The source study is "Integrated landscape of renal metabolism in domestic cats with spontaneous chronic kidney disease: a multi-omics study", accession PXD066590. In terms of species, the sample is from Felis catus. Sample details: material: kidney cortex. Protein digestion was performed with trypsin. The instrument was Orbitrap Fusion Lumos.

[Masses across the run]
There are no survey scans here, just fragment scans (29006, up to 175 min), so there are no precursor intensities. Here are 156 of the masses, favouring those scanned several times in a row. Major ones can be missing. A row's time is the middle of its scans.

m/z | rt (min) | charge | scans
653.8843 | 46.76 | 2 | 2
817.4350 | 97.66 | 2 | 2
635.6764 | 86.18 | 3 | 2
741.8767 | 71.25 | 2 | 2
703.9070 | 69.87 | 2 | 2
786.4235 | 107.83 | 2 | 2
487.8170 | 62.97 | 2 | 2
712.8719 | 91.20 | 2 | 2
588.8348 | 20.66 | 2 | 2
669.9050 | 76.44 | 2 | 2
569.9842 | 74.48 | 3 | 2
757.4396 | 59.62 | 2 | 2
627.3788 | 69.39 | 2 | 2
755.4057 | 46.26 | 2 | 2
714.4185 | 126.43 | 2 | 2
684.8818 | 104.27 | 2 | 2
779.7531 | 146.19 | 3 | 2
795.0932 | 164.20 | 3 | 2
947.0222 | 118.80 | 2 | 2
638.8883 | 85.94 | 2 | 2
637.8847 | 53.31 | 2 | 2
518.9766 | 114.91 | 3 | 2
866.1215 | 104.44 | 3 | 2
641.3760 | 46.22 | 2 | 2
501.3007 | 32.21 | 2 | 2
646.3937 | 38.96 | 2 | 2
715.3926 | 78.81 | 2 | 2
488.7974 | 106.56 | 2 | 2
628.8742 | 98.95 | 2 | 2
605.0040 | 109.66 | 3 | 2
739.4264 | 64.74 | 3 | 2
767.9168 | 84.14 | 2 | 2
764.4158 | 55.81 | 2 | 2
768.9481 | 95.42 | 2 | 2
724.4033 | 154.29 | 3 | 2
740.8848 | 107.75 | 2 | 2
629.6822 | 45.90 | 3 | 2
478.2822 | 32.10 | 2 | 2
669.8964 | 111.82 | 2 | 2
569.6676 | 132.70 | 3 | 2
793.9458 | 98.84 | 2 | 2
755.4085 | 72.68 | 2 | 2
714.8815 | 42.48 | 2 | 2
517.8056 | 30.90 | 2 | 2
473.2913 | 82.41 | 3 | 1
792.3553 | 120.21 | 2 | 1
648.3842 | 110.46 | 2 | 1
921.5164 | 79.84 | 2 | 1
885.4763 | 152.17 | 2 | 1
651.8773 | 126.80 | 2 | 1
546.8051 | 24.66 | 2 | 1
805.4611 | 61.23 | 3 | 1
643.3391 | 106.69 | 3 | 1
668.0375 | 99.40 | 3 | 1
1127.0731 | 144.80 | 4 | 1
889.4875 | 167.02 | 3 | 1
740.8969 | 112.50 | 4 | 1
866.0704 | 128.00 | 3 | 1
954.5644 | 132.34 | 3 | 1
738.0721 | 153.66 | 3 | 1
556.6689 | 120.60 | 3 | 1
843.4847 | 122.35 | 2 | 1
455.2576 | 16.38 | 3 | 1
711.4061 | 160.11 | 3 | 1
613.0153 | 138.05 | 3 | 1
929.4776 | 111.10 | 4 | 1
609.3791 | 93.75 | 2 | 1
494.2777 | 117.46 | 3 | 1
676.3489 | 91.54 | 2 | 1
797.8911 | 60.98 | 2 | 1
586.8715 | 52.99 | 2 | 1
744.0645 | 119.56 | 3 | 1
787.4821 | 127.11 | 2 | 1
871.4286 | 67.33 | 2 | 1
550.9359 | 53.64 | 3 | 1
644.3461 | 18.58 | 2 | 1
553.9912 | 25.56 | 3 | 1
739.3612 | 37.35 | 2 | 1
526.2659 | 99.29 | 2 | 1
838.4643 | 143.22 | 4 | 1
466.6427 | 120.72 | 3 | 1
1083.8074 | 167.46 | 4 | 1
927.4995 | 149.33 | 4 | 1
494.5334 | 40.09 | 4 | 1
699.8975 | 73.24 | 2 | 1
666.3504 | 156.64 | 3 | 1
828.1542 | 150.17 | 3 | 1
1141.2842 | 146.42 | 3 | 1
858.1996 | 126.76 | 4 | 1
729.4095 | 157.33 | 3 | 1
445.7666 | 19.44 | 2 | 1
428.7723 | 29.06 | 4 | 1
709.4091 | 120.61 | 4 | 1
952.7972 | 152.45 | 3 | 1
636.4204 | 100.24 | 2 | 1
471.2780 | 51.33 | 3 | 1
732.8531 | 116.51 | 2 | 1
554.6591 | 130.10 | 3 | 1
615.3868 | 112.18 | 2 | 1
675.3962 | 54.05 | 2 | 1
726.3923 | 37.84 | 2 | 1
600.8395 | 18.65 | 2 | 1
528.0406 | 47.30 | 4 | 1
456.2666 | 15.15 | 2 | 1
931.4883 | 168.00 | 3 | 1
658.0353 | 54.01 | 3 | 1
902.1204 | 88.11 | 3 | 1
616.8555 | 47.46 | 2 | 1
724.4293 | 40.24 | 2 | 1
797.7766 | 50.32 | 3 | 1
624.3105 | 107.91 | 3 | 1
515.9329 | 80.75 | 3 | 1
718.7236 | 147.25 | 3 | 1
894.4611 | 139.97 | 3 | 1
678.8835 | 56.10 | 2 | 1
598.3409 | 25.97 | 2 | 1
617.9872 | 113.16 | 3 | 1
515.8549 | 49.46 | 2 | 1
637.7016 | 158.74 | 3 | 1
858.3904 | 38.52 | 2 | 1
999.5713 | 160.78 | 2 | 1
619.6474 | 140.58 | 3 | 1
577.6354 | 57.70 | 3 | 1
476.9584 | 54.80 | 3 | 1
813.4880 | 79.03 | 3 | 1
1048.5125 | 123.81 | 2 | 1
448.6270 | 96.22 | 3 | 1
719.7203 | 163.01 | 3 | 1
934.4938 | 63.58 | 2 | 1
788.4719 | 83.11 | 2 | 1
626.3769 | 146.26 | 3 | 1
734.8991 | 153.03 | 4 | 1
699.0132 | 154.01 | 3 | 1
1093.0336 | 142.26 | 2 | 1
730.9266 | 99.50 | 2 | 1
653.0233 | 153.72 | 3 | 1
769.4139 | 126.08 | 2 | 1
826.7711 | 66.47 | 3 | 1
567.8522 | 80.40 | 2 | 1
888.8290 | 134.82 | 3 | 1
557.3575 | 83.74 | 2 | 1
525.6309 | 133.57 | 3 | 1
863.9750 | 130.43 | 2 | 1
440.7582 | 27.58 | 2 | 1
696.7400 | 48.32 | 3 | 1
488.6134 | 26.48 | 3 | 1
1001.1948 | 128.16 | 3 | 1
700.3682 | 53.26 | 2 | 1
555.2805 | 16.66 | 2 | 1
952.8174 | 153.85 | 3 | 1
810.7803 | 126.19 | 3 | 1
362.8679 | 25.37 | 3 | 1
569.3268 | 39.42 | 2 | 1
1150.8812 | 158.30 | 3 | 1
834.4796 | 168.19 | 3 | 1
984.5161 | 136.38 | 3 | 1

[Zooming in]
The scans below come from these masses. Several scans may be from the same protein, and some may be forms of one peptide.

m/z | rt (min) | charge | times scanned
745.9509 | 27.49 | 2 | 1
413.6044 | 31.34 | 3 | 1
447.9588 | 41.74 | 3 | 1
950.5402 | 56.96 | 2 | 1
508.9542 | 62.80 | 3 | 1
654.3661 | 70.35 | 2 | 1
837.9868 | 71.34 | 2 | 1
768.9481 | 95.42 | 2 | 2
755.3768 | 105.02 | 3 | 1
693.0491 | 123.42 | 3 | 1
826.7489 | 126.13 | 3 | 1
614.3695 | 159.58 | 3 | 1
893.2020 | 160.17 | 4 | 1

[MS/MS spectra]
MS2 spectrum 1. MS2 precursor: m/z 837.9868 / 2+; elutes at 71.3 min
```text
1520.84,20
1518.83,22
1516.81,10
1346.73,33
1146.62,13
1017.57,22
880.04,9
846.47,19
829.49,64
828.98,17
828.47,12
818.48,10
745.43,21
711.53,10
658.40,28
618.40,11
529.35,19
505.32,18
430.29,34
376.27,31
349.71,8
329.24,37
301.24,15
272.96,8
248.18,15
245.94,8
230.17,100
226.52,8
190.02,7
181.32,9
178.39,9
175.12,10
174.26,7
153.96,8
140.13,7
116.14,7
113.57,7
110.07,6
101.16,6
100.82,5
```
Sequence: [TMT6plex]-VTVESTPNLEK[TMT6plex]
Probability correct: 99%
Fragment matches: 230.17 is intact tag, 301.24 is a(1), 329.24 is b(1), 376.27 is y(1), 430.29 is b(2), 505.32 is y(2), 529.35 is b(3), 618.40 is y(3), 658.40 is b(4), 745.43 is b(5), 818.48 is a(6), 828.47 is b(6)-H2O, 828.98 is precursor-H2O 2+, 829.49 is y(5), 846.47 is b(6), 1017.57 is y(7), 1146.62 is y(8), 1346.73 is y(10)

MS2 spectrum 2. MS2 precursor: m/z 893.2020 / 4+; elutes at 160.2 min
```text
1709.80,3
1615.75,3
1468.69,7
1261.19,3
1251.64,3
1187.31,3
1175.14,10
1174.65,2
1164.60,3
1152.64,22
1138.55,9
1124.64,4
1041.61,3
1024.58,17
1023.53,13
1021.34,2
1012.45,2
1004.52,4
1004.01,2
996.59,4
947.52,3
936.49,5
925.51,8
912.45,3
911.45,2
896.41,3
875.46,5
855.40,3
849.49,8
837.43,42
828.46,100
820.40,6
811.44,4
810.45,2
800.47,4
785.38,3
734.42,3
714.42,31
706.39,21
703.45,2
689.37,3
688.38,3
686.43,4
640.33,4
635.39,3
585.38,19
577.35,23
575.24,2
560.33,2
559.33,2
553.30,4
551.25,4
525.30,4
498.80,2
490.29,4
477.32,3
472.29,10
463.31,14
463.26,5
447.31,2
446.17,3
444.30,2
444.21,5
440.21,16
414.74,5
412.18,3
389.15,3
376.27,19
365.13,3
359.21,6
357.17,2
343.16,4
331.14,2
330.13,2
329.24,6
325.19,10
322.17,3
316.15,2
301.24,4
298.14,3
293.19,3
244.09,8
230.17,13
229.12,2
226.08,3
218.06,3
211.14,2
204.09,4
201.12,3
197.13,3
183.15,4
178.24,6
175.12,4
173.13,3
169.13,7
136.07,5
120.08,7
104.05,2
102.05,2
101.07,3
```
Sequence: [TMT6plex]-ELLENPVQPINDLSYFGC[Carbamidomethyl]LDSVMENSK[TMT6plex]
Probability correct: 99%
Fragment matches: 101.07 is imm(Q), 102.05 is imm(E), 104.05 is imm(M), 120.08 is imm(F), 136.07 is imm(Y), 169.13 is int(PV-CO), 173.13 is int(LS-CO), 183.15 is int(PI-CO), 197.13 is int(PV), 201.12 is int(LS), 211.14 is int(PI), 218.06 is int(GC[Carbamidomethyl]), 226.08 is int(EN-H2O), 229.12 is int(DL), 230.17 is intact tag, 244.09 is int(EN), 298.14 is int(DLS-H2O), 316.15 is int(DLS), 325.19 is int(PVQ), 331.14 is int(GC[Carbamidomethyl]L), 343.16 is int(IND), 357.17 is int(LEN), 359.21 is b(1), 365.13 is int(FGC[Carbamidomethyl]), 376.27 is y(1), 389.15 is int(C[Carbamidomethyl]LD), 440.21 is int(ENPV), 444.30 is a(2), 446.17 is int(GC[Carbamidomethyl]LD), 463.31 is y(2), 472.29 is b(2), 553.30 is int(PINDL), 560.33 is y(3)-NH3, 577.35 is y(3), 585.38 is b(3), 640.33 is int(PINDLS), 686.43 is a(4), 688.38 is y(4)-H2O, 689.37 is y(4)-NH3, 706.39 is y(4), 714.42 is b(4), 800.47 is a(5), 810.45 is b(5)-H2O, 811.44 is b(5)-NH3, 820.40 is y(5)-NH3, 828.46 is b(5), 837.43 is y(5), 925.51 is b(6), 936.49 is y(6), 996.59 is a(7), 1023.53 is y(7), 1024.58 is b(7), 1124.64 is a(8), 1138.55 is y(8), 1152.64 is b(8), 1251.64 is y(9), 1468.69 is y(11), 1615.75 is y(12)

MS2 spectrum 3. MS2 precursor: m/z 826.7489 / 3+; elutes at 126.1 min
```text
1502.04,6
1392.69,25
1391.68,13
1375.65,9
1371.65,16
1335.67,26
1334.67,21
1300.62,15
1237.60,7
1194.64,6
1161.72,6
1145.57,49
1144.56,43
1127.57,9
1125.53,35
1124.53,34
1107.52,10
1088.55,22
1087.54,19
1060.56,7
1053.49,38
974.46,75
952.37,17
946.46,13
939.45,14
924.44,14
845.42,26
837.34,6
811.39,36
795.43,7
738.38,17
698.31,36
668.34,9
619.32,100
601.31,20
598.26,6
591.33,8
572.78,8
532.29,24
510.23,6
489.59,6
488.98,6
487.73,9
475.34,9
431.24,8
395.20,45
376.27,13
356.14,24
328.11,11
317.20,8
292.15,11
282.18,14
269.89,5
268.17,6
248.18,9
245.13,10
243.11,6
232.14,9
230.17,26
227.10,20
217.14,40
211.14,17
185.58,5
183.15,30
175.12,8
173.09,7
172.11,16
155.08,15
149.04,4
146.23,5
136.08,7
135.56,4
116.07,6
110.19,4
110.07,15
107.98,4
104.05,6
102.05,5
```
Sequence: [TMT6plex]-SNTSPEELGPLANQLTSDYGR
Probability correct: 99%
Fragment matches: 102.05 is imm(E), 136.08 is imm(Y), 155.08 is int(GP), 175.12 is y(1), 183.15 is int(PL-CO), 211.14 is int(PL), 227.10 is int(PE), 230.17 is intact tag, 232.14 is y(2), 243.11 is int(NQ), 268.17 is int(LGP), 282.18 is int(PLA), 317.20 is b(1), 356.14 is int(PEE), 395.20 is y(3), 431.24 is b(2), 510.23 is y(4), 532.29 is b(3), 591.33 is a(4), 601.31 is b(4)-H2O, 619.32 is b(4), 698.31 is y(6), 811.39 is y(7), 845.42 is b(6), 939.45 is y(8), 946.46 is a(7), 974.46 is b(7), 1053.49 is y(9), 1087.54 is b(8), 1088.55 is b(8) isotope, 1124.53 is y(10), 1125.53 is y(10) isotope, 1144.56 is b(9), 1145.57 is b(9) isotope, 1334.67 is y(12), 1335.67 is y(12) isotope, 1391.68 is y(13)

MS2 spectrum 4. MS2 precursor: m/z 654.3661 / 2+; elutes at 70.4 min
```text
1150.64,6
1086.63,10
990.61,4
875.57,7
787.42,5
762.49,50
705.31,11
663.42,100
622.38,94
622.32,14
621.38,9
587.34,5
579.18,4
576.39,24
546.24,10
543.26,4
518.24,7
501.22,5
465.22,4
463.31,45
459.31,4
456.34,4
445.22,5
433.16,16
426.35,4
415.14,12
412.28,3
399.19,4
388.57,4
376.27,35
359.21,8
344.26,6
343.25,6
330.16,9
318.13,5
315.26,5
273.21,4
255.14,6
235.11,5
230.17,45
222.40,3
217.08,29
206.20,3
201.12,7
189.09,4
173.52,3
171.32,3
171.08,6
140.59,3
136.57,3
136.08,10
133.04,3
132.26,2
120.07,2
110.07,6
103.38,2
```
Sequence: TDTDLVSLSK[TMT6plex]
Probability correct: 99%
Fragment matches: 189.09 is a(2), 201.12 is int(SL), 217.08 is b(2), 230.17 is intact tag, 318.13 is b(3), 330.16 is int(TDL), 376.27 is y(1), 415.14 is b(4)-H2O, 433.16 is b(4), 463.31 is y(2), 518.24 is a(5), 546.24 is b(5), 576.39 is y(3), 663.42 is y(4), 762.49 is y(5), 875.57 is y(6), 990.61 is y(7)

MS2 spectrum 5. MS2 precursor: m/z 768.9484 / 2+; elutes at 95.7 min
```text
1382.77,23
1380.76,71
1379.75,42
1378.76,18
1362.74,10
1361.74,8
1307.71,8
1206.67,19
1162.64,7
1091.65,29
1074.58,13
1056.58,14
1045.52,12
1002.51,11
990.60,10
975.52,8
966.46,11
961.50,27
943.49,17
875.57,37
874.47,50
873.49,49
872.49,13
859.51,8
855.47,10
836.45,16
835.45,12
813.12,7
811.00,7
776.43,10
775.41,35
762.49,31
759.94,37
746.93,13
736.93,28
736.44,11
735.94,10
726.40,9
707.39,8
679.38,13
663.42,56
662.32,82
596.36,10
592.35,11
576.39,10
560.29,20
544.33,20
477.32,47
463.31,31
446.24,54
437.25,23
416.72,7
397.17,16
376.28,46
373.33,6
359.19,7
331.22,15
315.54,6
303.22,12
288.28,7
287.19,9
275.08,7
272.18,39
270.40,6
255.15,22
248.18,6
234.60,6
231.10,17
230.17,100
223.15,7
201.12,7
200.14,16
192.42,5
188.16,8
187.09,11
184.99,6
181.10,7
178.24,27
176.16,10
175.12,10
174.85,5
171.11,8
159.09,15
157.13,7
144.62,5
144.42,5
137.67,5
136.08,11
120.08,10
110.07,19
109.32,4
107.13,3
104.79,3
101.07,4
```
Against scan 4, the neutral mass is about 229.16 Da heavier. Recurring here: that scan's y(1), y(2), y(3), y(4), y(5), y(6) and y(7). Moved by the same mass: scan 4's b(2) to 446.24, b(4) to 662.32, b(5) to 775.41.
Sequence: [TMT6plex]-TDTDLVSLSK[TMT6plex]
Probability correct: 99%
Fragment matches: 230.17 is intact tag, 303.22 is a(1), 331.22 is b(1), 376.28 is y(1), 446.24 is b(2), 463.31 is y(2), 576.39 is y(3), 662.32 is b(4), 663.42 is y(4), 759.94 is precursor-H2O 2+, 762.49 is y(5), 775.41 is b(5), 874.47 is b(6), 875.57 is y(6), 943.49 is b(7)-H2O, 961.50 is b(7), 990.60 is y(7), 1056.58 is b(8)-H2O, 1074.58 is b(8), 1091.65 is y(8), 1206.67 is y(9)

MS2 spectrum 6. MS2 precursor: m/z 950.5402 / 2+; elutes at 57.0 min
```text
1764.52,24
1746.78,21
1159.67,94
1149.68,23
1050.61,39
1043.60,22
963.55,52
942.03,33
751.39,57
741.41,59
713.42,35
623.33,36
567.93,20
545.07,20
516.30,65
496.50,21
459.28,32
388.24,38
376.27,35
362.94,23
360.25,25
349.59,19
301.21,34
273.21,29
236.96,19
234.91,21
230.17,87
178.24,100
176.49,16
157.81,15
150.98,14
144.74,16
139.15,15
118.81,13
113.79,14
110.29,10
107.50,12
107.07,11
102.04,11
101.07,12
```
Sequence: [TMT6plex]-ASAGPQPVLVQSC[Carbamidomethyl]K[TMT6plex]
Probability correct: 99%
Fragment matches: 101.07 is imm(Q), 230.17 is intact tag, 273.21 is a(1), 301.21 is b(1), 360.25 is a(2), 376.27 is y(1), 388.24 is b(2), 459.28 is b(3), 516.30 is b(4), 623.33 is y(3), 713.42 is a(6), 741.41 is b(6), 751.39 is y(4), 942.03 is precursor-NH3 2+, 963.55 is y(6), 1050.61 is b(9), 1149.68 is b(10), 1159.67 is y(8)

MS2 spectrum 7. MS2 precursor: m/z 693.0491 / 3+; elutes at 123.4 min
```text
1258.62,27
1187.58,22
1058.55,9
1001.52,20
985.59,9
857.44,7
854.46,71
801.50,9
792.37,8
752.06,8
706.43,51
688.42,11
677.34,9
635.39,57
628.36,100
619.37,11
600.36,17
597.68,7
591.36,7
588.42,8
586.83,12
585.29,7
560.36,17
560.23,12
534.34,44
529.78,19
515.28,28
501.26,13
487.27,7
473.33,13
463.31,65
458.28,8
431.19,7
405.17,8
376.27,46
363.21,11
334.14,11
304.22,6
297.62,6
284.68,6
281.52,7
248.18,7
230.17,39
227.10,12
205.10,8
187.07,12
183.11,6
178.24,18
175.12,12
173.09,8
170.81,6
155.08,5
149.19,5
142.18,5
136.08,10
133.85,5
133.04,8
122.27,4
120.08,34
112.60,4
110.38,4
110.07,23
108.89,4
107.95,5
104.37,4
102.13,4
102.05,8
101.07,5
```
Sequence: [TMT6plex]-NGNLPEFGEAIATASK[TMT6plex]
Probability correct: 99%
Fragment matches: 102.05 is imm(E), 120.08 is imm(F), 155.08 is int(AT-H2O), 173.09 is int(AT), 187.07 is int(GE), 205.10 is int(FG), 227.10 is int(PE), 230.17 is intact tag, 334.14 is int(EFG), 376.27 is y(1), 405.17 is int(FGEA), 431.19 is int(PEFG), 463.31 is y(2), 515.28 is b(3), 534.34 is y(3), 560.23 is int(PEFGE), 600.36 is a(4), 628.36 is b(4), 635.39 is y(4), 688.42 is y(5)-H2O, 706.43 is y(5), 801.50 is y(6)-H2O, 854.46 is b(6), 1001.52 is b(7), 1058.55 is b(8), 1187.58 is b(9), 1258.62 is b(10)

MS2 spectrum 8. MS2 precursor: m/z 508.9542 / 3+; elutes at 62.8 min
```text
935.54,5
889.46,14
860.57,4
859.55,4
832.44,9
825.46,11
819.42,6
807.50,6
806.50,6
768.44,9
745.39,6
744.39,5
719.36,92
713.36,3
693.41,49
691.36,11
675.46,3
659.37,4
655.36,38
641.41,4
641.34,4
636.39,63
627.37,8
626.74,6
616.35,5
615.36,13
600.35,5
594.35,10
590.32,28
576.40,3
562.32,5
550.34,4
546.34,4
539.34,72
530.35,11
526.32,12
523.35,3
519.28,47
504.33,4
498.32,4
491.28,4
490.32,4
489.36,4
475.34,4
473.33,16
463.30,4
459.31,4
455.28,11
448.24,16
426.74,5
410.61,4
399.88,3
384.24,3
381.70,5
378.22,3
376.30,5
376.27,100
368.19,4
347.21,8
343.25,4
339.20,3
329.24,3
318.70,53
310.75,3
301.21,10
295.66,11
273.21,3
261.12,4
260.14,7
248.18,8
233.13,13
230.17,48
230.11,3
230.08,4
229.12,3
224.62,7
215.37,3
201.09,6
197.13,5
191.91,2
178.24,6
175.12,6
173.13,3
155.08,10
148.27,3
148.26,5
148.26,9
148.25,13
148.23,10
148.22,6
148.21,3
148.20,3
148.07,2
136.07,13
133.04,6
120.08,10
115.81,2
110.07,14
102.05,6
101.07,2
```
Sequence: [TMT6plex]-AM[Oxidation]AAELGPYK[TMT6plex]
Probability correct: 99%
Fragment matches: 102.05 is imm(E), 136.07 is imm(Y), 155.08 is int(GP), 201.09 is int(AE), 230.17 is intact tag, 233.13 is int(PY-CO), 261.12 is int(PY), 273.21 is a(1), 301.21 is b(1), 318.70 is y(3) 2+, 347.21 is y(4) 2+, 376.27 is y(1), 384.24 is b(2)-CH4SO, 448.24 is b(2), 455.28 is b(3)-CH4SO, 491.28 is a(3), 519.28 is b(3), 526.32 is b(4)-CH4SO, 539.34 is y(2), 562.32 is a(4), 590.32 is b(4), 636.39 is y(3), 655.36 is b(5)-CH4SO, 691.36 is a(5), 693.41 is y(4), 719.36 is b(5), 768.44 is b(6)-CH4SO, 806.50 is y(5), 807.50 is y(5) isotope, 825.46 is b(7)-CH4SO, 832.44 is b(6), 889.46 is b(7), 935.54 is y(6)

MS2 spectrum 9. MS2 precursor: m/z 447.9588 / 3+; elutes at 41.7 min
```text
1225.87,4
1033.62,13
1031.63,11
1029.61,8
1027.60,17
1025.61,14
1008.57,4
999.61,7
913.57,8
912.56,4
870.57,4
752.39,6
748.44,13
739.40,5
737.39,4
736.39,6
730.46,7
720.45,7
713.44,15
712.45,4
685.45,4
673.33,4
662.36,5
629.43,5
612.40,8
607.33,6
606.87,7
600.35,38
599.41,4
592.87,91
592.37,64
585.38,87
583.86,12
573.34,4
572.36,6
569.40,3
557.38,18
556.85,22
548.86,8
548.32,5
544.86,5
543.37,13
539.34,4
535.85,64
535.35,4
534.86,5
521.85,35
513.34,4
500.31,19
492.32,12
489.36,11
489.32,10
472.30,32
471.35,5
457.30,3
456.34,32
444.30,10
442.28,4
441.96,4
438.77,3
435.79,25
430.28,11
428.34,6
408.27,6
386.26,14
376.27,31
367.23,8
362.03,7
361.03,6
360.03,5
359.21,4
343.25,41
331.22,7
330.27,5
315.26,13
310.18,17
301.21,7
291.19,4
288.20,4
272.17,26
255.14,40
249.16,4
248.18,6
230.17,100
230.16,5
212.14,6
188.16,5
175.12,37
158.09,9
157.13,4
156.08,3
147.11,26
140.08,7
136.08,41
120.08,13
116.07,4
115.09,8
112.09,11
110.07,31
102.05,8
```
Sequence: [TMT6plex]-LEQLK[TMT6plex]PR
Probability correct: 99%
Fragment matches: 102.05 is imm(E), 112.09 is imm(R-NH3), 158.09 is y(1)-NH3, 175.12 is y(1), 230.17 is intact tag, 255.14 is y(2)-NH3, 272.17 is y(2), 315.26 is a(1), 343.25 is b(1), 435.79 is y(5) 2+, 441.96 is precursor-H2O 3+, 442.28 is precursor-NH3 3+, 444.30 is a(2), 472.30 is b(2), 500.31 is y(6) 2+, 535.85 is b(5) 2+, 572.36 is a(3), 599.41 is int(QLK[TMT6plex]), 600.35 is b(3), 612.40 is y(3)-NH3, 629.43 is y(3), 685.45 is a(4), 713.44 is b(4), 870.57 is y(5), 999.61 is y(6)

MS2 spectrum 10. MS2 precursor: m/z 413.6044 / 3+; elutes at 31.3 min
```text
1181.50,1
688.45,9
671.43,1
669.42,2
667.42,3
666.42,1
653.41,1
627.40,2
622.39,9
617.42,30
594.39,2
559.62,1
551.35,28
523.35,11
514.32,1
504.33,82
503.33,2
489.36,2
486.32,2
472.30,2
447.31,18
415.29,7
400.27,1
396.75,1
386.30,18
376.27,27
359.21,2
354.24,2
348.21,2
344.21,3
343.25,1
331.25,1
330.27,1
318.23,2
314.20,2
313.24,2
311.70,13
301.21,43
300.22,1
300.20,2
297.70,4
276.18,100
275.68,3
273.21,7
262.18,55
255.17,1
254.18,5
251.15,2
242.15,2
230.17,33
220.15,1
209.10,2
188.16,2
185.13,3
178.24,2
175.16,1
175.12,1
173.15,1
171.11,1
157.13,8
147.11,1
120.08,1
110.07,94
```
Sequence: [TMT6plex]-ALHALGAK[TMT6plex]
Probability correct: 99%
Fragment matches: 110.07 is imm(H), 157.13 is int(AL-CO), 171.11 is int(LG), 185.13 is int(AL), 209.10 is int(HA), 230.17 is intact tag, 242.15 is int(ALG), 251.15 is int(LH), 273.21 is a(1), 276.18 is b(3) 2+, 301.21 is b(1), 311.70 is b(4) 2+, 376.27 is y(1), 386.30 is a(2), 396.75 is b(6) 2+, 447.31 is y(2), 486.32 is y(3)-H2O, 504.33 is y(3), 523.35 is a(3), 551.35 is b(3), 594.39 is a(4), 617.42 is y(4), 622.39 is b(4), 671.43 is y(5)-NH3, 688.45 is y(5)

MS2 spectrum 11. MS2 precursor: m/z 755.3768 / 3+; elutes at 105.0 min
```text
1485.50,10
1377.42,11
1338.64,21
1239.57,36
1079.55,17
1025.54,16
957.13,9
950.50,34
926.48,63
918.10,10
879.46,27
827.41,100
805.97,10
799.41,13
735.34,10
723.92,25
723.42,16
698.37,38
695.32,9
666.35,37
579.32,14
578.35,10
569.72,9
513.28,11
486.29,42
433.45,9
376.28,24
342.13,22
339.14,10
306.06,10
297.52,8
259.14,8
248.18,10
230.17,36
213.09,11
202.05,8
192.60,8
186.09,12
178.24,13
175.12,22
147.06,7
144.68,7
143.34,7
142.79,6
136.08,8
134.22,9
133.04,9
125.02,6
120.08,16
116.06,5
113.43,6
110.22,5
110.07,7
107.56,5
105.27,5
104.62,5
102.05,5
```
Sequence: [TMT6plex]-AGGAPDEVVC[Carbamidomethyl]EANVSQIYR
Probability correct: 99%
Fragment matches: 102.05 is imm(E), 133.04 is imm(C(cam)), 136.08 is imm(Y), 175.12 is y(1), 186.09 is int(AN), 213.09 is int(PD), 230.17 is intact tag, 342.13 is int(PDE), 486.29 is b(4), 579.32 is y(4), 666.35 is y(5), 698.37 is b(6), 799.41 is a(7), 827.41 is b(7), 879.46 is y(7), 926.48 is b(8), 950.50 is y(8), 1025.54 is b(9), 1079.55 is y(9), 1239.57 is y(10), 1338.64 is y(11)

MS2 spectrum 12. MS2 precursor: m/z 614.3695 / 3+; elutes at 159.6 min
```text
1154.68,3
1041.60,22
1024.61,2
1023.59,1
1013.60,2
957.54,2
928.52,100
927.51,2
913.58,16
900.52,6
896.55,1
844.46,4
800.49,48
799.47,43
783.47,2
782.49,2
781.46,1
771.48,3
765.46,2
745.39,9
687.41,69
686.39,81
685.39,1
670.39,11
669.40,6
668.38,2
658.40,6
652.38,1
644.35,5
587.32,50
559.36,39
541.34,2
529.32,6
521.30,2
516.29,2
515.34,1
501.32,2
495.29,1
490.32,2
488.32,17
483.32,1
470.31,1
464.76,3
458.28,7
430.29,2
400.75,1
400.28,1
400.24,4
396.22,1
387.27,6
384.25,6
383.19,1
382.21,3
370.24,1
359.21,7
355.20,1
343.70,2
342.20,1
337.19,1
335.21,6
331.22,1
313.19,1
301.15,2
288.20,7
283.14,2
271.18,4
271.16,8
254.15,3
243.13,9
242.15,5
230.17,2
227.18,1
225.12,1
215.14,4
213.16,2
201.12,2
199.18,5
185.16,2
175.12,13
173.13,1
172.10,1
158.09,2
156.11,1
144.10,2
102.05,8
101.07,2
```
Sequence: [TMT6plex]-EVEVLEIIQATVIR
Probability correct: 99%
Fragment matches: 101.07 is imm(Q), 102.05 is imm(E), 158.09 is y(1)-NH3, 173.13 is int(TV-CO), 175.12 is y(1), 185.16 is int(VL-CO), 199.18 is int(II-CO), 201.12 is int(TV), 213.16 is int(VL), 215.14 is int(LE-CO), 225.12 is int(LE-H2O), 227.18 is int(II), 230.17 is intact tag, 242.15 is int(IQ), 243.13 is int(LE), 271.18 is y(2)-NH3, 283.14 is int(QAT-H2O), 288.20 is y(2), 301.15 is int(QAT), 313.19 is int(IQA), 331.22 is a(1), 335.21 is y(6)-H2O 2+, 342.20 is int(EVL), 359.21 is b(1), 370.24 is y(3)-NH3, 387.27 is y(3), 400.75 is y(7) 2+, 430.29 is a(2), 458.28 is b(2), 470.31 is y(4)-H2O, 488.32 is y(4), 541.34 is y(5)-H2O, 559.36 is y(5), 587.32 is b(3), 658.40 is a(4), 668.38 is b(4)-H2O, 669.40 is y(6)-H2O, 670.39 is y(6)-NH3, 686.39 is b(4), 687.41 is y(6), 771.48 is a(5), 781.46 is b(5)-H2O, 782.49 is y(7)-H2O, 783.47 is y(7)-NH3, 799.47 is b(5), 800.49 is y(7), 896.55 is y(8)-NH3, 900.52 is a(6), 913.58 is y(8), 928.52 is b(6), 1013.60 is a(7), 1023.59 is b(7)-H2O, 1024.61 is y(9)-H2O, 1041.60 is b(7), 1154.68 is b(8)

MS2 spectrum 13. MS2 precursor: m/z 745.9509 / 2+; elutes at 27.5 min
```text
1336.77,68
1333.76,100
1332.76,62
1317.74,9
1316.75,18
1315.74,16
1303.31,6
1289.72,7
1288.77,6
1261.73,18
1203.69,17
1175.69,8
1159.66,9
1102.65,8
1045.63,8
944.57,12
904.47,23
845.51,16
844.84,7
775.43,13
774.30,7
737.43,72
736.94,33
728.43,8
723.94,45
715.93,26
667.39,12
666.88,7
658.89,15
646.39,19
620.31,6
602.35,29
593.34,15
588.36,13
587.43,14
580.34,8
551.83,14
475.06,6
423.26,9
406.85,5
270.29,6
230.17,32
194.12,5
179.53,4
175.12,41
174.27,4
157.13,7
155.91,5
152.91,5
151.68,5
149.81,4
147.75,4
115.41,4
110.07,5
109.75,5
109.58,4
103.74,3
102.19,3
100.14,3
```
Sequence: [TMT6plex]-K[TMT6plex]EEVTGTLR
Probability correct: 99%
Fragment matches: 175.12 is y(1), 230.17 is intact tag, 551.83 is b(6) 2+, 587.43 is b(1), 593.34 is b(7)-H2O 2+, 602.35 is b(7) 2+, 646.39 is y(6), 658.89 is b(8) 2+, 736.94 is precursor-H2O 2+, 737.43 is precursor-NH3 2+, 775.43 is y(7), 845.51 is b(3), 904.47 is y(8), 944.57 is b(4), 1045.63 is b(5), 1102.65 is b(6), 1175.69 is a(7), 1203.69 is b(7), 1316.75 is b(8)

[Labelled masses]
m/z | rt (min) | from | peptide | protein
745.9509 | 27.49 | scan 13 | [TMT6plex]-K[TMT6plex]EEVTGTLR | TLN1
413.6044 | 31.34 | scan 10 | [TMT6plex]-ALHALGAK[TMT6plex] | Carbonyl reductase [NADPH] 2-like (A0ABI7Y459)
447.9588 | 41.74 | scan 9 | [TMT6plex]-LEQLK[TMT6plex]PR | TLN1
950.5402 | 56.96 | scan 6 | [TMT6plex]-ASAGPQPVLVQSC[Carbamidomethyl]K[TMT6plex] | TLN1
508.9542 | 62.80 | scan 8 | [TMT6plex]-AM[Oxidation]AAELGPYK[TMT6plex] | Carbonyl reductase [NADPH] 2-like (A0ABI7Y459)
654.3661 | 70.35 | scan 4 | TDTDLVSLSK[TMT6plex] | Carbonyl reductase [NADPH] 2-like (A0ABI7Y459)
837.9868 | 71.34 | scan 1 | [TMT6plex]-VTVESTPNLEK[TMT6plex] | MAP7
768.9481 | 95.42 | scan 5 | [TMT6plex]-TDTDLVSLSK[TMT6plex] | Carbonyl reductase [NADPH] 2-like (A0ABI7Y459)
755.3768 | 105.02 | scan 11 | [TMT6plex]-AGGAPDEVVC[Carbamidomethyl]EANVSQIYR | TBCD
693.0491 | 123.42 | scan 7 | [TMT6plex]-NGNLPEFGEAIATASK[TMT6plex] | TLN1
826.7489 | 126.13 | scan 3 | [TMT6plex]-SNTSPEELGPLANQLTSDYGR | TLN1
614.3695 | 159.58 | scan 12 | [TMT6plex]-EVEVLEIIQATVIR | MVP
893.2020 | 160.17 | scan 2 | [TMT6plex]-ELLENPVQPINDLSYFGC[Carbamidomethyl]LDSVMENSK[TMT6plex] | TLN1

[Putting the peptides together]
- Scans 2, 3, 6, 7, 9 and 13: 6 peptides of Talin 1 (TLN1, A0ABI7X3T2). These scans cover residues 138-146, 944-957, 1375-1401, 1416-1431, 1875-1895 and 2323-2329 of its 2541 residues.
- Scans 4, 5, 8 and 10: 3 peptides of Carbonyl reductase [NADPH] 2-like (A0ABI7Y459). These scans cover residues 96-103, 110-119 and 232-241 of its 314 residues.